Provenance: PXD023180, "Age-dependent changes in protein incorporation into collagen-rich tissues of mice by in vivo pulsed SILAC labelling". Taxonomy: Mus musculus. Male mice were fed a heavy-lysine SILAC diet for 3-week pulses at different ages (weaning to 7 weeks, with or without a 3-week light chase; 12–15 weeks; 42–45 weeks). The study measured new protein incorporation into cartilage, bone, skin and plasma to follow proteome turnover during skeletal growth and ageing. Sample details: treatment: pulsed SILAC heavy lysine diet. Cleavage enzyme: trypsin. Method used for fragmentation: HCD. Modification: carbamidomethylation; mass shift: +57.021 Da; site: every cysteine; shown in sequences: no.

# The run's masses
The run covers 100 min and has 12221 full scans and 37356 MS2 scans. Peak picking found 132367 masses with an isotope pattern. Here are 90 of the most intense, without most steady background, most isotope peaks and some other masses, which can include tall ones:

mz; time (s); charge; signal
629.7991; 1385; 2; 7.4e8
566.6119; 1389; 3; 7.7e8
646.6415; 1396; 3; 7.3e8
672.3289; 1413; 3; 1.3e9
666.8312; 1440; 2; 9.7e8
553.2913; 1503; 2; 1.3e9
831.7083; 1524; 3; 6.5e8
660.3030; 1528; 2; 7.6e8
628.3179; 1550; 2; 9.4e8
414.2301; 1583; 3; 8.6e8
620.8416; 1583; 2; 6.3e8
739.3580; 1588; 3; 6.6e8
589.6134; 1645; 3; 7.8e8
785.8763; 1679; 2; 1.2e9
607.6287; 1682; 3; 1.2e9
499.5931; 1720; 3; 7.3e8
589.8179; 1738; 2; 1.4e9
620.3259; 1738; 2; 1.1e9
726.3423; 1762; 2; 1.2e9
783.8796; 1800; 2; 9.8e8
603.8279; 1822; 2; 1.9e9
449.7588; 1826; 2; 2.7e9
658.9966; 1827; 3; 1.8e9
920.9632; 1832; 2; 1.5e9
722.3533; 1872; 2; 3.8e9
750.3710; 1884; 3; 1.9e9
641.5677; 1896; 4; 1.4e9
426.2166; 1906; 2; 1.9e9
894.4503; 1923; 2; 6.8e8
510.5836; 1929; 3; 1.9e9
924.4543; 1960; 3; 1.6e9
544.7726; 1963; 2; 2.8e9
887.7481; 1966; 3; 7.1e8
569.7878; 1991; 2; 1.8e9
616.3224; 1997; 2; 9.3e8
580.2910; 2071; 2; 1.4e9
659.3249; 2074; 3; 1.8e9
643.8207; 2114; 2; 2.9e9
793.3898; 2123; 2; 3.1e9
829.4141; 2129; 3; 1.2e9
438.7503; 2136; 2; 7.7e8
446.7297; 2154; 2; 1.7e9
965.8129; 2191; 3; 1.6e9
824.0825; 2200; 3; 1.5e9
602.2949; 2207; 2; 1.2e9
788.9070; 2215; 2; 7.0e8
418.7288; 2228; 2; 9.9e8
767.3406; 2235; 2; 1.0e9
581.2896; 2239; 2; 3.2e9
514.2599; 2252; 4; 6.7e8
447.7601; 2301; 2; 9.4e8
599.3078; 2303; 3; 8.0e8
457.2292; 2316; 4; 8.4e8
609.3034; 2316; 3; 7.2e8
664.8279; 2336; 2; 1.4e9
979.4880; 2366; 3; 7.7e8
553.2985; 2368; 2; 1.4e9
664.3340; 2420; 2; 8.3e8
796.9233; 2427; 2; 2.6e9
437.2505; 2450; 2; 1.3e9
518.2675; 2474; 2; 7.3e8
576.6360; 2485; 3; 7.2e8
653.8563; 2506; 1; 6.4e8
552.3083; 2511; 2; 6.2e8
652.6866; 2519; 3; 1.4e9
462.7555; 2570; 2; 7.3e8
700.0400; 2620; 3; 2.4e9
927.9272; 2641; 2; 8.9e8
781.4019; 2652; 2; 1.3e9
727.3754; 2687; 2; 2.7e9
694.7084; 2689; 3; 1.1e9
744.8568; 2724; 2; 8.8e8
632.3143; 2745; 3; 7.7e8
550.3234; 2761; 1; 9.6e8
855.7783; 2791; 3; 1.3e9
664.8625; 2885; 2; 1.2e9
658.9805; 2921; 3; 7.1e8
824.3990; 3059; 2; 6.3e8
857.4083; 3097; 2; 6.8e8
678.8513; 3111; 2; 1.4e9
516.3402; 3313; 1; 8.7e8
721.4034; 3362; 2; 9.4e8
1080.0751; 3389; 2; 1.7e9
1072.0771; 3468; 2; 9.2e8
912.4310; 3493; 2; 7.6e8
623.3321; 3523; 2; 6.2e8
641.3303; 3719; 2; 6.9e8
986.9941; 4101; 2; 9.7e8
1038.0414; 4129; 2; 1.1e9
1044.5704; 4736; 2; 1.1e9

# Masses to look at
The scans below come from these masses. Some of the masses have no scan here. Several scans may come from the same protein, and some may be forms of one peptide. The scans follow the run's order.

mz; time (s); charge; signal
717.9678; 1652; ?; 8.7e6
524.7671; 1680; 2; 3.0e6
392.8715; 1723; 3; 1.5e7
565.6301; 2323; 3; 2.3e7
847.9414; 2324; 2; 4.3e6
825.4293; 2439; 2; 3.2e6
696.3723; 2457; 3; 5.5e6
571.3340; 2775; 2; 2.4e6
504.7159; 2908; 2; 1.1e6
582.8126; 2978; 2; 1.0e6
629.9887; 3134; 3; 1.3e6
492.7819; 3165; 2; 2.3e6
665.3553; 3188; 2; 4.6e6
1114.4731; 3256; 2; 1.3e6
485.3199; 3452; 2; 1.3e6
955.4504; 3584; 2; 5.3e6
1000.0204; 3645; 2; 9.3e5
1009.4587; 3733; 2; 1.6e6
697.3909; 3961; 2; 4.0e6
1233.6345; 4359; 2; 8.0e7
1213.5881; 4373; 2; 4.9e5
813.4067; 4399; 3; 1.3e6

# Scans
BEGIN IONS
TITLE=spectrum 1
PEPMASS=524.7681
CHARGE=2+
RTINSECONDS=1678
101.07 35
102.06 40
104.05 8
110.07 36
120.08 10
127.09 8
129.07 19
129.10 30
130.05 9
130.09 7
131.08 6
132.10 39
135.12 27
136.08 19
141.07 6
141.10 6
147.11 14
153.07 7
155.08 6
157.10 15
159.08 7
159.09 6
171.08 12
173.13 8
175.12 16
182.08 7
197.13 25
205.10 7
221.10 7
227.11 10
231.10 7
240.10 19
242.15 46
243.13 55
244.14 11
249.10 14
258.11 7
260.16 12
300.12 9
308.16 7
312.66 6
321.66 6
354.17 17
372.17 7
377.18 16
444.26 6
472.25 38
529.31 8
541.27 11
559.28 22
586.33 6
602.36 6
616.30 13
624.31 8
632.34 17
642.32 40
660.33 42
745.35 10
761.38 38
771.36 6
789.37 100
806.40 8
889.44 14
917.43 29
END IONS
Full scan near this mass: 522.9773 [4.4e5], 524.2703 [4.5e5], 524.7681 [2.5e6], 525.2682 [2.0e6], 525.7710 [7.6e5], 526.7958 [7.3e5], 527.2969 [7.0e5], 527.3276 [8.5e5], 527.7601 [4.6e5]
Labelled peaks: 132.10 = y1 +L, 260.16 = y2 +Q, 244.14 = b2 +SR, 472.25 = b4 +VE, 559.28 = b5 +S, 660.33 = b6 +T, 789.37 = b7 +E, 917.43 = b8 +Q, 242.15 = y2-18, 243.13 = y2-17, 372.17 = y3-17, 227.11 = b2-17, 541.27 = b5-18, 642.32 = b6-18, 321.66 = b6-18^2, 771.36 = b7-18, 444.26 = a4, 632.34 = a6, 761.38 = a7, 889.44 = a8, 101.07 = imm. Q, 102.06 = imm. E
Assignment: SRVESTEQL
Probability correct: 0.99

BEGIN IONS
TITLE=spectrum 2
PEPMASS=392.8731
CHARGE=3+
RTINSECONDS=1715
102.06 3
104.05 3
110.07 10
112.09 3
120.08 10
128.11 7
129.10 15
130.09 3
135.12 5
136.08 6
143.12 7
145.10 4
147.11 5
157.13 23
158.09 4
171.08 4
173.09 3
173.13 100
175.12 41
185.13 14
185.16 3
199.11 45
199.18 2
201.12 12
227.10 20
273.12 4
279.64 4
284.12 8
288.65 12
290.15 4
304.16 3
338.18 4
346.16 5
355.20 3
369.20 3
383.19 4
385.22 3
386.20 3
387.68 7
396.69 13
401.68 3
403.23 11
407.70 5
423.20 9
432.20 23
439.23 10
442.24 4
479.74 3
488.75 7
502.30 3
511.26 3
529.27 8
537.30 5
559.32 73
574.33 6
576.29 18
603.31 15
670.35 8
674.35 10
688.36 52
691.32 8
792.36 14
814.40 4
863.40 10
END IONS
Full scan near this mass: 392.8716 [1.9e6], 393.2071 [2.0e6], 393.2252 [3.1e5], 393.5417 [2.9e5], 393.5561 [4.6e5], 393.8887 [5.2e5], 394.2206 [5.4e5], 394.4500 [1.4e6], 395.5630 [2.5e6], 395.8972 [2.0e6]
Labelled peaks: 175.12 = y1 +R, 304.16 = y2 +E, 792.36 = y6, 396.69 = y6^2, 863.40 = y7 +A, 432.20 = y7^2, 129.10 = b2^2 +KK, 158.09 = y1-17, 387.68 = y6-18^2, 423.20 = y7-18^2, 102.06 = imm. E, 104.05 = imm. M, 112.09 = imm. R-17
Assignment: KKGAMDELER
Probability correct: 0.45
Not ruled out: something unlisted (prob. 0.55)

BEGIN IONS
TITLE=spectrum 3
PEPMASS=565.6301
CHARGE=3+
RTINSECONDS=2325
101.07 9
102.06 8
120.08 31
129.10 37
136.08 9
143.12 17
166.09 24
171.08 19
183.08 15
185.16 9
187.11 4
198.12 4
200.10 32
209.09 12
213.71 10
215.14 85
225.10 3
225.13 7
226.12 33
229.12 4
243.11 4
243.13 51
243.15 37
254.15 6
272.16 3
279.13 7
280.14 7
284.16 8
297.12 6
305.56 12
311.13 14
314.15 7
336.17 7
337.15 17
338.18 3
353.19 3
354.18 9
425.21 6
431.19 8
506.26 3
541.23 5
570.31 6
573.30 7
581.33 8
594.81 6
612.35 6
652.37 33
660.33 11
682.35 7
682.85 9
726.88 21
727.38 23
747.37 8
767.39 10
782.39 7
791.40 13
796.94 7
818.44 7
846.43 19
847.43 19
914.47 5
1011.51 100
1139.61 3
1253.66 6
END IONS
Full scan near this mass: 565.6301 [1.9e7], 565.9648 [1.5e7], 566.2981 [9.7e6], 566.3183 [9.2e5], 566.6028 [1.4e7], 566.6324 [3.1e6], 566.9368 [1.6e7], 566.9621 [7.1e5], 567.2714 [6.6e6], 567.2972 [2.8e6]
Labelled peaks: 166.09 = y1 +F, 581.33 = y5, 652.37 = y6 +A, 767.39 = y7 +D, 914.47 = y8 +F, 1011.51 = y9 +P, 506.26 = y9^2, 1139.61 = y10 +K, 570.31 = y10^2, 1253.66 = y11 +N, 726.88 = y13^2 +AQ, 791.40 = y14^2 +E, 243.13 = b2 +IE, 682.35 = y12-18^2, 682.85 = y12-17^2, 782.39 = y14-18^2, 215.14 = a2, 187.11 = internal-SV, 200.10 = internal-AQ, 243.11 = internal-QN, 243.15 = internal-NK, 314.15 = internal-AQN, 431.19 = internal-PFDA, 660.33 = internal-PFDAKT, 101.07 = imm. Q, 102.06 = imm. E, 120.08 = imm. F, 727.38 = y13^2 iso1
Assignment: IEAQNKPFDAKTSVF
Probability correct: 0.99

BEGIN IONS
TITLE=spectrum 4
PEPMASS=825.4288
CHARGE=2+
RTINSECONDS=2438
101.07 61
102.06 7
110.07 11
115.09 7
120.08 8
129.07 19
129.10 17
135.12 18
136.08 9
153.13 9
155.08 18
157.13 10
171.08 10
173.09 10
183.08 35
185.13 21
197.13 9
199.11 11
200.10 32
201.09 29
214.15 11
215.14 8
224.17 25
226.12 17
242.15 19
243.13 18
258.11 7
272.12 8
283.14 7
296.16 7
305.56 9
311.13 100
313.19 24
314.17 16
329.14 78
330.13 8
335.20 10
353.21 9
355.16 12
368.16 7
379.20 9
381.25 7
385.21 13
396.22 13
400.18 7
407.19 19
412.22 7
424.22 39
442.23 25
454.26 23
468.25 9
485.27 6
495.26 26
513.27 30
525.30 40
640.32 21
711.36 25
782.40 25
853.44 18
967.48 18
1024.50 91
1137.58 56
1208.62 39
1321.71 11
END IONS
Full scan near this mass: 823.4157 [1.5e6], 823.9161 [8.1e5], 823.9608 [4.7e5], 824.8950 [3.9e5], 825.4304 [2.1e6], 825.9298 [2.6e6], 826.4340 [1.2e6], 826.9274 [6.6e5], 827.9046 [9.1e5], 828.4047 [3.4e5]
Labelled peaks: 153.13 = y1 +K[Label:13C(6)], 224.17 = y2 +A, 353.21 = y3 +E, 454.26 = y4 +T, 525.30 = y5 +A, 640.32 = y6 +D, 711.36 = y7 +A, 782.40 = y8 +A, 853.44 = y9 +A, 967.48 = y10 +N, 1024.50 = y11 +G, 1137.58 = y12 +L, 1208.62 = y13 +A, 1321.71 = y14 +L, 201.09 = b2 +EA, 329.14 = b3 +Q, 442.23 = b4 +L, 513.27 = b5 +A, 135.12 = y1-18, 335.20 = y3-18, 183.08 = b2-18, 311.13 = b3-18, 424.22 = b4-18, 495.26 = b5-18, 102.06 = a1, 173.09 = a2, 485.27 = a5, 157.13 = internal-LA-28, 185.13 = internal-LA, 200.10 = internal-AQ, 214.15 = internal-QL-28, 242.15 = internal-QL, 258.11 = internal-AAD, 313.19 = internal-AQL, 101.07 = imm. Q
Assignment: EAQLALGNAAADATEAK[Label:13C(6)]
Probability correct: 0.99

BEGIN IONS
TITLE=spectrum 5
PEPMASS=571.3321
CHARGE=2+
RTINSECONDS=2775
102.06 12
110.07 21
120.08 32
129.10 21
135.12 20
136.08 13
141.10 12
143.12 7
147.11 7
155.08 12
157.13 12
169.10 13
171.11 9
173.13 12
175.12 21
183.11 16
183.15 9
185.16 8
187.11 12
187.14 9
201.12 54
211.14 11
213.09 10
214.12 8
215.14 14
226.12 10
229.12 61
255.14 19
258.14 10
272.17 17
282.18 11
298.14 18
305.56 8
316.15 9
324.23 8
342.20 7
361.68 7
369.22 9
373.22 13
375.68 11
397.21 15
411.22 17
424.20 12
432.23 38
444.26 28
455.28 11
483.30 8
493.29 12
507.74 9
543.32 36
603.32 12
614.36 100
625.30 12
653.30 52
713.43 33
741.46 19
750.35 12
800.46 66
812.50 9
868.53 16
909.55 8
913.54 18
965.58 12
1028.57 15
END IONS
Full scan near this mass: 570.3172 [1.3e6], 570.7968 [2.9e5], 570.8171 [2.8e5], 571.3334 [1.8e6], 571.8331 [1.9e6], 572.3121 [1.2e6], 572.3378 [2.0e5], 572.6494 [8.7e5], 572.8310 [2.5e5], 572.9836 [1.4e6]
Labelled peaks: 175.12 = y1 +R, 272.17 = y2 +P, 373.22 = y3 +T, 444.26 = y4 +A, 543.32 = y5 +V, 614.36 = y6 +A, 713.43 = y7 +V, 800.46 = y8 +S, 913.54 = y9 +I, 1028.57 = y10 +D, 229.12 = b2 +ID, 342.20 = b3 +I, 255.14 = y2-17, 411.22 = b4-18, 201.12 = a2, 143.12 = internal-VA-28, 169.10 = internal-SV-18, 171.11 = internal-VA, 187.11 = internal-SV, 258.14 = internal-SVA, 298.14 = internal-DIS-18, 316.15 = internal-DIS
Assignment: IDISVAVATPR
Probability correct: 0.99

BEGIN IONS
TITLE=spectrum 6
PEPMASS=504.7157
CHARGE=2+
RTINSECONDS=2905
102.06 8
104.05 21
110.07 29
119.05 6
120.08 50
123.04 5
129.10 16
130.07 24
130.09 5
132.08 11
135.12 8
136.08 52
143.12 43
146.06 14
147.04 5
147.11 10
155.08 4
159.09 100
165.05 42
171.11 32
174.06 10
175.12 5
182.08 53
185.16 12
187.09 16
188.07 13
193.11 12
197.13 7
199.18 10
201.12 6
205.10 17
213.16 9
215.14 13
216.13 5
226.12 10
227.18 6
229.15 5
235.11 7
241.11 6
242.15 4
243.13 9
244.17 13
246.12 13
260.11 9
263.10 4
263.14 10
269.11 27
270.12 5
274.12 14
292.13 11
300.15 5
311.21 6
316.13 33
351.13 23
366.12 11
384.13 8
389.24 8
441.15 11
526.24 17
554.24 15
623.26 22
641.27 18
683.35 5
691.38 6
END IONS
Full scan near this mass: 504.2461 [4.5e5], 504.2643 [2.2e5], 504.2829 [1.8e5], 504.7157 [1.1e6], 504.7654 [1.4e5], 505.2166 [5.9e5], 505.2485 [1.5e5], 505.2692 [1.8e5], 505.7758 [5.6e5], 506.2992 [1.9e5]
Labelled peaks: 182.08 = y1 +Y, 269.11 = b2 +HM, 384.13 = b3 +D, 441.15 = b4 +G, 554.24 = b5 +I, 641.27 = b6 +S, 366.12 = b3-18, 623.26 = b6-18, 241.11 = a2, 526.24 = a5, 104.05 = imm. M, 110.07 = imm. H, 136.08 = imm. Y, 159.09 = imm. W
Assignment: HMDGISWY
Probability correct: 0.99

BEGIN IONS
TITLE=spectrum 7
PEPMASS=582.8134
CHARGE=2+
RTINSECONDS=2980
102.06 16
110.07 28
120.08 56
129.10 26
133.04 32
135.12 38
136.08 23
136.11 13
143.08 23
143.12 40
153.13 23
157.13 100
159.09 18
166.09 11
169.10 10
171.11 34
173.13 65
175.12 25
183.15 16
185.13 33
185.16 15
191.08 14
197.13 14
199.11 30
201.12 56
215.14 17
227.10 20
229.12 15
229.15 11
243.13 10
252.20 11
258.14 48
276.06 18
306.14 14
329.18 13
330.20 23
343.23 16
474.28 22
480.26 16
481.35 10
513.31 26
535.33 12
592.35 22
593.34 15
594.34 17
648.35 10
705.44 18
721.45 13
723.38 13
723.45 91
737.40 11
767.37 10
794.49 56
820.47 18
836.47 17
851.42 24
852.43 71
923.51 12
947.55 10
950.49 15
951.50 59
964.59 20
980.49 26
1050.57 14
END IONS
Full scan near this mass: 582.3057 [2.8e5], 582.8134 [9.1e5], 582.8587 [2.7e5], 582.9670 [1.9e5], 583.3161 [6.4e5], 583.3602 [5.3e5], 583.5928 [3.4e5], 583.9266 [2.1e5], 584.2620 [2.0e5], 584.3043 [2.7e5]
Labelled peaks: 153.13 = y1 +K[Label:13C(6)], 252.20 = y2 +V, 535.33 = y4 +PW, 592.35 = y5 +G, 705.44 = y6 +L, 820.47 = y7 +D, 980.49 = y8 +C, 185.13 = b2 +AL, 135.12 = y1-18, 136.11 = y1-17, 157.13 = a2, 133.04 = imm. C(cam), 159.09 = imm. W
Assignment: ALCDLGPWVK[Label:13C(6)]
Probability correct: 0.98

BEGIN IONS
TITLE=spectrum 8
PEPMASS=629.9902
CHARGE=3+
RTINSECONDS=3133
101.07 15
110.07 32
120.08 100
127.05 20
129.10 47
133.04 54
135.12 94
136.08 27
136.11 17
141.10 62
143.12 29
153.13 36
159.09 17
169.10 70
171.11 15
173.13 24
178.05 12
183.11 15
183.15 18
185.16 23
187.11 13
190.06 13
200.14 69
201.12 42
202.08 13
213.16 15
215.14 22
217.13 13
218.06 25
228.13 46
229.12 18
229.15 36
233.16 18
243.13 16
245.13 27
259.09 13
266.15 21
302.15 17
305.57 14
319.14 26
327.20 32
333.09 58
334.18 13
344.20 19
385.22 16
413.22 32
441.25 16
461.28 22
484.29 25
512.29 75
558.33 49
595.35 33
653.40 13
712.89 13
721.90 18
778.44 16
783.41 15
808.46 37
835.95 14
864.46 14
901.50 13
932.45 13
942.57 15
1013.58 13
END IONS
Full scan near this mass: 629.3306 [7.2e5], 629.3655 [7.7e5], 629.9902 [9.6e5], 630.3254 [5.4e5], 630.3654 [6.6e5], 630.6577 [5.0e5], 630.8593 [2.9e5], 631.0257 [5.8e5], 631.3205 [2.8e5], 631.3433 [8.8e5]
Labelled peaks: 153.13 = y1 +K[Label:13C(6)], 595.35 = y5, 808.46 = y7 +NV, 942.57 = y8 +K[Label:13C(6)], 721.90 = y12^2, 778.44 = y13^2 +L, 835.95 = y14^2 +D, 864.46 = y15^2 +G, 218.06 = b2 +CG, 333.09 = b3 +D, 135.12 = y1-18, 136.11 = y1-17, 712.89 = y12-18^2, 133.04 = a1, 190.06 = a2
Assignment: CGDLEEELK[Label:13C(6)]NVTNNLK[Label:13C(6)]
Probability correct: 0.99

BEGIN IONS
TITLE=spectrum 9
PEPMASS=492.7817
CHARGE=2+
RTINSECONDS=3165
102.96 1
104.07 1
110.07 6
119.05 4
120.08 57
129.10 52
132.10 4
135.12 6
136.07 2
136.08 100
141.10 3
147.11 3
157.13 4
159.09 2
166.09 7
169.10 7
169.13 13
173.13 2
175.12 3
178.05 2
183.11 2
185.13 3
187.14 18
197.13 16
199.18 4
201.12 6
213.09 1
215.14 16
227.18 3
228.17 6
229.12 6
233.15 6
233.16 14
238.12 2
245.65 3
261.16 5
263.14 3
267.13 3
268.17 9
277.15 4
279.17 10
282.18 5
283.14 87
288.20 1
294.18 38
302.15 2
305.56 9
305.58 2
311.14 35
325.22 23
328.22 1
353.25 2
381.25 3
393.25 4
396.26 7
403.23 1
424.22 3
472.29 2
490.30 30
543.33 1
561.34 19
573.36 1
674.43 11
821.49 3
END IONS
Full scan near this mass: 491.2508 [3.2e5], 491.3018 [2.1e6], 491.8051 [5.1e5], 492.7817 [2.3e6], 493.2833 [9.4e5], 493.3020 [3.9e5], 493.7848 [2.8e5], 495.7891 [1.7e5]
Labelled peaks: 166.09 = y1 +F, 294.18 = y2 +K, 393.25 = y3 +V, 490.30 = y4 +P, 245.65 = y4^2, 561.34 = y5 +A, 674.43 = y6 +I, 821.49 = y7 +F, 311.14 = b2 +YF, 424.22 = b3 +I, 277.15 = y2-17, 472.29 = y4-18, 283.14 = a2, 141.10 = internal-AP-28, 157.13 = internal-IA-28, 169.10 = internal-AP, 169.13 = internal-PV-28, 185.13 = internal-IA, 197.13 = internal-PV, 228.17 = internal-VK, 233.16 = internal-FI-28, 261.16 = internal-FI, 268.17 = internal-APV, 282.18 = internal-IAP, 325.22 = internal-PVK, 381.25 = internal-IAPV, 396.26 = internal-APVK, 120.08 = imm. F, 136.08 = imm. Y
Assignment: YFIAPVKF
Probability correct: 0.99

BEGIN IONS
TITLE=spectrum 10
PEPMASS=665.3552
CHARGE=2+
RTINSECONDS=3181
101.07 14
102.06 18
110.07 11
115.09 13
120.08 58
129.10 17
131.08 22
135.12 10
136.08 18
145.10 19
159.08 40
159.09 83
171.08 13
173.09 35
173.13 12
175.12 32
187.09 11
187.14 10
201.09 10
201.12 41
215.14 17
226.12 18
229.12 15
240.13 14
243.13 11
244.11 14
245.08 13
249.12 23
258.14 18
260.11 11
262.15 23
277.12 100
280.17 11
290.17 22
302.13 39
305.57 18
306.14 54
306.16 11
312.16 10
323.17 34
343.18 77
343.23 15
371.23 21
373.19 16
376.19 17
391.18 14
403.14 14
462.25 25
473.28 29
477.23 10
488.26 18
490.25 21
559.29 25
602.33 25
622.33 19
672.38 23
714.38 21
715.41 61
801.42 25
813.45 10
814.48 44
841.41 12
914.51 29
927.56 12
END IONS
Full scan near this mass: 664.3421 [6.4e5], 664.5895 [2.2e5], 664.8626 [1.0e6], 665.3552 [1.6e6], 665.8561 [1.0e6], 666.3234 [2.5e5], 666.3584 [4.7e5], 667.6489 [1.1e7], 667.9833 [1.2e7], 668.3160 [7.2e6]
Labelled peaks: 175.12 = y1 +R, 473.28 = y5, 602.33 = y6 +E, 715.41 = y7 +L, 814.48 = y8 +V, 927.56 = y9 +L, 159.08 = b2 +SA, 403.14 = b4 +ED, 131.08 = a2, 102.06 = imm. E
Assignment: SAEDLVLEGAGLR
Probability correct: 0.99

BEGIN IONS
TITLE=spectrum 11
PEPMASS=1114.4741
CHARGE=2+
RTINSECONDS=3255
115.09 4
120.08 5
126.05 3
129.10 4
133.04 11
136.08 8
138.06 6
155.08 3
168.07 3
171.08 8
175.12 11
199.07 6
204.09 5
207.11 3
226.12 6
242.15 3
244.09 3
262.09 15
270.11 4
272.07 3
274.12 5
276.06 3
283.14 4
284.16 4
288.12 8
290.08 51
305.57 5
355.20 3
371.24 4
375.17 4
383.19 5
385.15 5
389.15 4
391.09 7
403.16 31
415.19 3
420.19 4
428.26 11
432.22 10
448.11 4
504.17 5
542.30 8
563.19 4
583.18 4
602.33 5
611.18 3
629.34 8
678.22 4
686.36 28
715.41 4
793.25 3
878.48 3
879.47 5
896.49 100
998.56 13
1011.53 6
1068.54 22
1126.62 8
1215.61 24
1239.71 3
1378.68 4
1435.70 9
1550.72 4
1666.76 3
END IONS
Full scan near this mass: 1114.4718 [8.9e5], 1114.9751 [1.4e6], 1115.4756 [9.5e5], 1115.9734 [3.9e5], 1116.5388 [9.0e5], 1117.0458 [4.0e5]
Labelled peaks: 175.12 = y1 +R, 371.24 = y3 +PV, 428.26 = y4 +G, 542.30 = y5 +N, 629.34 = y6 +S, 686.36 = y7 +G, 896.49 = y9 +PL, 1011.53 = y10 +D, 1068.54 = y11 +G, 1215.61 = y12 +F, 1378.68 = y13 +Y, 1435.70 = y14 +G, 1550.72 = y15 +D, 290.08 = b2 +CE, 403.16 = b3 +L, 563.19 = b4 +C, 678.22 = b5 +D, 793.25 = b6 +D, 878.48 = y9-18, 879.47 = y9-17, 272.07 = b2-18, 385.15 = b3-18, 133.04 = a1, 262.09 = a2, 375.17 = a3, 155.08 = internal-GP, 270.11 = internal-GDP, 274.12 = internal-LC, 276.06 = internal-CD, 355.20 = internal-PLGS, 383.19 = internal-GDPL, 389.15 = internal-LCD, 391.09 = internal-CDD, 448.11 = internal-CDDG, 504.17 = internal-LCDD, 120.08 = imm. F, 136.08 = imm. Y
Assignment: CELCDDGYFGDPLGSNGPVR
Probability correct: 0.99

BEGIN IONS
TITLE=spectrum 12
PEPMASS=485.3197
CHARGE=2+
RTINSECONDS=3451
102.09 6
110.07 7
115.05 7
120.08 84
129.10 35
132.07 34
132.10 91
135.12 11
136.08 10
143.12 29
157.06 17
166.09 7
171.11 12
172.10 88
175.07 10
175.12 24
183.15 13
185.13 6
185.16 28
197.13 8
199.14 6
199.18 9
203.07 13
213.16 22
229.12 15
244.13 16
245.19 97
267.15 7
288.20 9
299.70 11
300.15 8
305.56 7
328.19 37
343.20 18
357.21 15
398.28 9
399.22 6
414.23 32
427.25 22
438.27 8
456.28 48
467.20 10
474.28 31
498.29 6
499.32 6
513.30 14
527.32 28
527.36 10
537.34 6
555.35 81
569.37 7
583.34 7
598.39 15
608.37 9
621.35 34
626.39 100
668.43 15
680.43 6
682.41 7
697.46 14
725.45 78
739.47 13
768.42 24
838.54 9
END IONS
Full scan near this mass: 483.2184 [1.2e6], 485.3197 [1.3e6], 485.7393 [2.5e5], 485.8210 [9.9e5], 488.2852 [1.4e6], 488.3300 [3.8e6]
Labelled peaks: 132.10 = y1 +L, 245.19 = y2 +L, 171.11 = b2 +AV, 414.23 = b4 +KD, 527.32 = b5 +L, 626.39 = b6 +V, 725.45 = b7 +V, 838.54 = b8 +L, 608.37 = b6-18, 143.12 = a2, 499.32 = a5, 598.39 = a6, 697.46 = a7, 328.19 = internal-DLV, 343.20 = internal-VKD, 357.21 = internal-KDL, 427.25 = internal-DLVV, 456.28 = internal-VKDL
Assignment: AVKDLVVLL
Probability correct: 0.99

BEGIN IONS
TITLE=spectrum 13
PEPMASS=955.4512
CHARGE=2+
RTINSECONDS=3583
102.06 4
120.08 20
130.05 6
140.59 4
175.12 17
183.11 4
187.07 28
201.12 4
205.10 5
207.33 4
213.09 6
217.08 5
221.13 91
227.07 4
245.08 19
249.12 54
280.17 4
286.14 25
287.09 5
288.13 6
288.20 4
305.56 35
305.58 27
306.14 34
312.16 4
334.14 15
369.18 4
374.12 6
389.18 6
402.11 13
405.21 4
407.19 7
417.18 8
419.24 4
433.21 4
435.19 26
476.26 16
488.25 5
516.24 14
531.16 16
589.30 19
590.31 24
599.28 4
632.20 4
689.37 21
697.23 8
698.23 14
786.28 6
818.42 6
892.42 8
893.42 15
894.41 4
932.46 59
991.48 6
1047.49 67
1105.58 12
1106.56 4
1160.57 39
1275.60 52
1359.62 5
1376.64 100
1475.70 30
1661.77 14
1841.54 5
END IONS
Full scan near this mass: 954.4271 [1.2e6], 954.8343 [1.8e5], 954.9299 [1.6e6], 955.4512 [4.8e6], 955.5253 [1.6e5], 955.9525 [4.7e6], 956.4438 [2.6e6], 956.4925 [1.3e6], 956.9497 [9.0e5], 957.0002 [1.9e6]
Labelled peaks: 175.12 = y1 +R, 288.20 = y2 +L, 419.24 = y3 +M, 476.26 = y4 +G, 590.31 = y5 +N, 689.37 = y6 +V, 818.42 = y7 +E, 932.46 = y8 +N, 1047.49 = y9 +D, 1160.57 = y10 +L, 1275.60 = y11 +D, 1376.64 = y12 +T, 1475.70 = y13 +V, 1661.77 = y15 +GE, 249.12 = b2 +TF, 306.14 = b3 +G, 435.19 = b4 +E, 1359.62 = y12-17, 288.13 = b3-18, 417.18 = b4-18, 516.24 = b5-18, 221.13 = a2, 407.19 = a4, 183.11 = internal-VT-18, 187.07 = internal-GE, 201.12 = internal-VT, 205.10 = internal-FG, 217.08 = internal-TD, 286.14 = internal-GEV, 334.14 = internal-FGE, 433.21 = internal-FGEV, 102.06 = imm. E, 120.08 = imm. F
Assignment: TFGEVTDLDNEVNGMLR
Probability correct: 0.99

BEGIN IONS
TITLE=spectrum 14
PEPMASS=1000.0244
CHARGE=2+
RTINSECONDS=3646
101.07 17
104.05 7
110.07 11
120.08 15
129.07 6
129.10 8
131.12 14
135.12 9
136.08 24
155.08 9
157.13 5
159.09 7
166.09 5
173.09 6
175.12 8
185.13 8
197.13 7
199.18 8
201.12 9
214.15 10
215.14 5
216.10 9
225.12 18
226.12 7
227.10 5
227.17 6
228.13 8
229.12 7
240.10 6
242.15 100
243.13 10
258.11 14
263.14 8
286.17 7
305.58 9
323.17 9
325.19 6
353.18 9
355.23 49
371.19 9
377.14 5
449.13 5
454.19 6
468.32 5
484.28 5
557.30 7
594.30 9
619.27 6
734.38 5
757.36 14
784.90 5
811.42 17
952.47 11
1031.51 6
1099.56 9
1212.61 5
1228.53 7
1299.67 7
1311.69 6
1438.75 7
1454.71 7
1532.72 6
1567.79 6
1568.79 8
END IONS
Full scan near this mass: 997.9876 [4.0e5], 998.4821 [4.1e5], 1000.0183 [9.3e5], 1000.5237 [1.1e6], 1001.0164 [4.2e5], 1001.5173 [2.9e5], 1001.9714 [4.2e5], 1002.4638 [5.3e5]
Labelled peaks: 1031.51 = y9, 242.15 = b2 +IQ, 355.23 = b3 +L, 468.32 = b4 +L, 1438.75 = b12, 1567.79 = b13 +E, 173.09 = y2-18, 286.17 = y3-18, 757.36 = y13-18^2, 225.12 = b2-17, 214.15 = a2, 353.18 = internal-EQL-18, 371.19 = internal-EQL, 484.28 = internal-QLLE, 101.07 = imm. Q, 1568.79 = b13 iso1
Assignment: IQLLEEELDRAQEQLAT
Probability correct: 0.80
Not ruled out: something unlisted (prob. 0.20)

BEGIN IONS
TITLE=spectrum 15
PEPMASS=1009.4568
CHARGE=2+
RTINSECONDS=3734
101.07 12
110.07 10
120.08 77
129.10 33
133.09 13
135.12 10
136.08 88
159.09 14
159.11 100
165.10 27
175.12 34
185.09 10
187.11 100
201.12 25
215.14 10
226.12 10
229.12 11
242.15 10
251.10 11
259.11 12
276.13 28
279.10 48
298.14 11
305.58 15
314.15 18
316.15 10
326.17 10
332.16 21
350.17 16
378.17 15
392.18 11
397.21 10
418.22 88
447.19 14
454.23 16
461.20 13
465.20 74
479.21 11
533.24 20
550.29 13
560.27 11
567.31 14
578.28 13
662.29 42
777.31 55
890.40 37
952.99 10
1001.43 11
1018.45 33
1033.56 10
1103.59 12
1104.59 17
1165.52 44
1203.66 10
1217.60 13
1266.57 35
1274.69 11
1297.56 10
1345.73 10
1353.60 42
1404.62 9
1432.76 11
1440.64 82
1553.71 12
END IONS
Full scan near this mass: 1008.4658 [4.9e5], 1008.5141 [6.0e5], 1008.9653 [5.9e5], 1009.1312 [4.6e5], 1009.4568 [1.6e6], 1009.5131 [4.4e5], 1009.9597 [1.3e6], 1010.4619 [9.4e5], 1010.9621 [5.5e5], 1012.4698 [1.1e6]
Labelled peaks: 175.12 = y1 +R, 418.22 = y3 +GW, 533.24 = y4 +D, 662.29 = y5 +E, 777.31 = y6 +D, 890.40 = y7 +I, 1018.45 = y8 +Q, 1165.52 = y9 +F, 1266.57 = y10 +T, 1353.60 = y11 +S, 1440.64 = y12 +S, 1553.71 = y13 +I, 187.11 = b2 +SV, 350.17 = b3 +Y, 465.20 = b4 +D, 578.28 = b5 +I, 1001.43 = y8-17, 332.16 = b3-18, 447.19 = b4-18, 560.27 = b5-18, 159.11 = a2, 550.29 = a5, 201.12 = internal-IS, 229.12 = internal-DI, 242.15 = internal-QI, 251.10 = internal-YD-28, 276.13 = internal-FQ, 279.10 = internal-YD, 298.14 = internal-DIS-18, 316.15 = internal-DIS, 378.17 = internal-VYD, 392.18 = internal-YDI, 479.21 = internal-YDIS, 101.07 = imm. Q, 120.08 = imm. F, 136.08 = imm. Y, 159.09 = imm. W
Assignment: SVYDISSTFQIDEDGWR
Probability correct: 0.99

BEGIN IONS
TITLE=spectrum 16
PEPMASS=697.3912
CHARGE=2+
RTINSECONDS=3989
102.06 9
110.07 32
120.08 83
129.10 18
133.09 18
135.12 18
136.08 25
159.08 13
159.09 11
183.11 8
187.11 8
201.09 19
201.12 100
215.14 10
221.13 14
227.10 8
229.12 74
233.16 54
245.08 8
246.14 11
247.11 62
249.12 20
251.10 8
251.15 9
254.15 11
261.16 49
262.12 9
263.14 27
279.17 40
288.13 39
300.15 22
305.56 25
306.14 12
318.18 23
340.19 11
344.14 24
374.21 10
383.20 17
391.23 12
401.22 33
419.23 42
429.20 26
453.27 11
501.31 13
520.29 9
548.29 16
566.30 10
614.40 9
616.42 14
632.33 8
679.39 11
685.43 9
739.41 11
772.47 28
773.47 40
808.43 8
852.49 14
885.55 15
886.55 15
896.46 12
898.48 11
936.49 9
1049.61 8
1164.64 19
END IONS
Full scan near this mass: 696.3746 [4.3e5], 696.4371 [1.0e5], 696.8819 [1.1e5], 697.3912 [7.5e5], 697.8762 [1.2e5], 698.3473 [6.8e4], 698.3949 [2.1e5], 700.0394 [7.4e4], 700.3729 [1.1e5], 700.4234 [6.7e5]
Labelled peaks: 246.14 = y2 +NL, 383.20 = y3 +H, 739.41 = y6 +KDI, 852.49 = y7 +I, 229.12 = b2 +DI, 300.15 = b3 +A, 429.20 = b4 +E, 898.48 = b8, 566.30 = b10-17^2, 201.12 = a2, 102.06 = imm. E, 110.07 = imm. H
Assignment: DIAEIIKDIHNL
Probability correct: 0.99

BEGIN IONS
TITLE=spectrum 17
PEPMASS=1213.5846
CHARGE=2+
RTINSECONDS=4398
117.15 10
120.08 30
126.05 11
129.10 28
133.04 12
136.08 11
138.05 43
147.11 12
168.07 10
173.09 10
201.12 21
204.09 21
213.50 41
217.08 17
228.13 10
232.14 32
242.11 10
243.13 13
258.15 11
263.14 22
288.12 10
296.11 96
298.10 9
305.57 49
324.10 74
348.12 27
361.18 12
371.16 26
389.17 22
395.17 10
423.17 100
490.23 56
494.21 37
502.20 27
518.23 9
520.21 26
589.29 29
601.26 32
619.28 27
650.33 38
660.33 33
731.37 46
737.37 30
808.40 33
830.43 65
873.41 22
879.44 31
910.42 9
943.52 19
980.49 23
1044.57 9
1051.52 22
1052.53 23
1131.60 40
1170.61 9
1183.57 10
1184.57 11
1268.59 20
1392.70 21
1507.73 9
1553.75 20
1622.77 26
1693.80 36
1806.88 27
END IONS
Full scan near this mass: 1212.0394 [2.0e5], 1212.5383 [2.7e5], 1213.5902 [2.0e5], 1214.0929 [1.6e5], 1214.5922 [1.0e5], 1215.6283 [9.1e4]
Labelled peaks: 232.14 = y2 +GR, 361.18 = y3 +E, 490.23 = y4 +E, 589.29 = y5 +V, 660.33 = y6 +A, 731.37 = y7 +A, 830.43 = y8 +V, 943.52 = y9 +I, 1044.57 = y10 +T, 1131.60 = y11 +S, 1392.70 = y13 +NF, 1507.73 = y14 +D, 1622.77 = y15 +D, 1693.80 = y16 +A, 1806.88 = y17 +L, 173.09 = b2 +TA, 389.17 = b4 +SE, 520.21 = b5 +M, 619.28 = b6 +V, 242.11 = b3-18, 371.16 = b4-18, 502.20 = b5-18, 601.26 = b6-18, 288.12 = internal-ASE, 348.12 = internal-SEM, 120.08 = imm. F
Assignment: TASEMVLADDNFSTIVAAVEEGR picked at isotope +1
Probability correct: 0.90

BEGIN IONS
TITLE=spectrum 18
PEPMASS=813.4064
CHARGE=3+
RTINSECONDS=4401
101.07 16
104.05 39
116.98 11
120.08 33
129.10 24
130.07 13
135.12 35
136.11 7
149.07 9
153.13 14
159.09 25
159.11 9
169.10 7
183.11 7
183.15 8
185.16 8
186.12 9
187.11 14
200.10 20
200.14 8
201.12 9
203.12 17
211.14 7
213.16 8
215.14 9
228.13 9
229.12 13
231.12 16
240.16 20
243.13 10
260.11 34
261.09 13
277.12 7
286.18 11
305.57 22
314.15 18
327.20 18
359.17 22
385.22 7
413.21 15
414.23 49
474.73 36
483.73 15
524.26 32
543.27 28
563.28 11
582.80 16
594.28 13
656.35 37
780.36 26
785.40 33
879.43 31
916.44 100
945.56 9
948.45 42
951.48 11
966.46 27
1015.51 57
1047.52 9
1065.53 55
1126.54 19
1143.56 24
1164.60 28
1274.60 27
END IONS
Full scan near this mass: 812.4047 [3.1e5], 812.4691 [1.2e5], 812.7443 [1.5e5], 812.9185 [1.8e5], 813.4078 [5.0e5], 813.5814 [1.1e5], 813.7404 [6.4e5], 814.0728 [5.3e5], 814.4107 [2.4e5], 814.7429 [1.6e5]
Labelled peaks: 153.13 = y1 +K[Label:13C(6)], 240.16 = y2 +S, 327.20 = y3 +S, 414.23 = y4 +S, 543.27 = y5 +E, 656.35 = y6 +L, 785.40 = y7 +E, 916.44 = y8 +M, 1015.51 = y9 +V, 1143.56 = y10 +Q, 1274.60 = y11 +M, 594.28 = b5, 780.36 = b6 +W, 879.43 = b7 +V, 966.46 = b8 +S, 483.73 = b8^2, 1065.53 = b9 +V, 1164.60 = b10 +V, 582.80 = b10^2, 135.12 = y1-18, 136.11 = y1-17, 1126.54 = y10-17, 563.28 = y10-18^2, 474.73 = b8-18^2, 1047.52 = b9-18, 524.26 = b9-18^2, 159.11 = internal-VS-28, 169.10 = internal-VS-18, 187.11 = internal-VS, 200.14 = internal-QV-28, 203.12 = internal-VM-28, 215.14 = internal-EL-28, 228.13 = internal-QV, 231.12 = internal-VM, 243.13 = internal-EL, 260.11 = internal-MQ, 261.09 = internal-ME, 286.18 = internal-VSV, 359.17 = internal-VMQ, 101.07 = imm. Q, 104.05 = imm. M, 159.09 = imm. W
Assignment: K[Label:13C(6)]QESDWVSVVMQVMELESSSK[Label:13C(6)]
Probability correct: 0.99

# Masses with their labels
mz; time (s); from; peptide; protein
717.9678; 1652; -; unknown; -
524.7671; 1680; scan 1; SRVESTEQL; Lamc1
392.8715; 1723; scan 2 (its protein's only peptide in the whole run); KKGAMDELER (only a guess); Smad9, if the peptide is right (rests on one peptide)
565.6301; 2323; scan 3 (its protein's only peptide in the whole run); IEAQNKPFDAKTSVF; Myh8 (rests on one peptide)
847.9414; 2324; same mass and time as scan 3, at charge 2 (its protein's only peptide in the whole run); IEAQNKPFDAKTSVF; Myh8 (rests on one peptide)
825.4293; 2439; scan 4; EAQLALGNAAADATEAK[Label:13C(6)]; Lamc1
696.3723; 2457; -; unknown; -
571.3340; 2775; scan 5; IDISVAVATPR; Dlst
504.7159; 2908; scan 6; HMDGISWY; Angptl7
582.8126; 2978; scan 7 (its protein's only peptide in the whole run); ALCDLGPWVK[Label:13C(6)]; Vkorc1l1 (rests on one peptide)
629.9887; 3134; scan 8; CGDLEEELK[Label:13C(6)]NVTNNLK[Label:13C(6)]; Tpm4
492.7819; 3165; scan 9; YFIAPVKF; Lamc1
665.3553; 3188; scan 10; SAEDLVLEGAGLR; Lamc1
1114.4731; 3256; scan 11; CELCDDGYFGDPLGSNGPVR; Lamc1
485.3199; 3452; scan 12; AVKDLVVLL; Hsp90ab1
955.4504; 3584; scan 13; TFGEVTDLDNEVNGMLR; Lamc1
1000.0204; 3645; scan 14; IQLLEEELDRAQEQLAT (uncertain); Tpm4, if the peptide is right
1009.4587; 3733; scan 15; SVYDISSTFQIDEDGWR; Lamc1
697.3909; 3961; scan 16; DIAEIIKDIHNL; Lamc1
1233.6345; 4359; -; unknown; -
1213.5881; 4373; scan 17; TASEMVLADDNFSTIVAAVEEGR picked at isotope +1; Atp2a1 (or a close relative)
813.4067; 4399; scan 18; K[Label:13C(6)]QESDWVSVVMQVMELESSSK[Label:13C(6)]; Angptl7

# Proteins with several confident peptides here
- Scans 1, 4, 9, 10, 11, 13, 15 and 16: 8 peptides of Laminin subunit gamma-1 (Lamc1, P02468). These scans cover residues 509-525, 556-563, 589-601, 802-821, 1134-1142, 1405-1421, 1448-1464 and 1576-1587 of its 1607 residues.
- Scans 6 and 18: 2 peptides of Angiopoietin-related protein 7 (Angptl7, Q8R1Q3). These scans cover residues 60-80 and 307-314 of its 337 residues.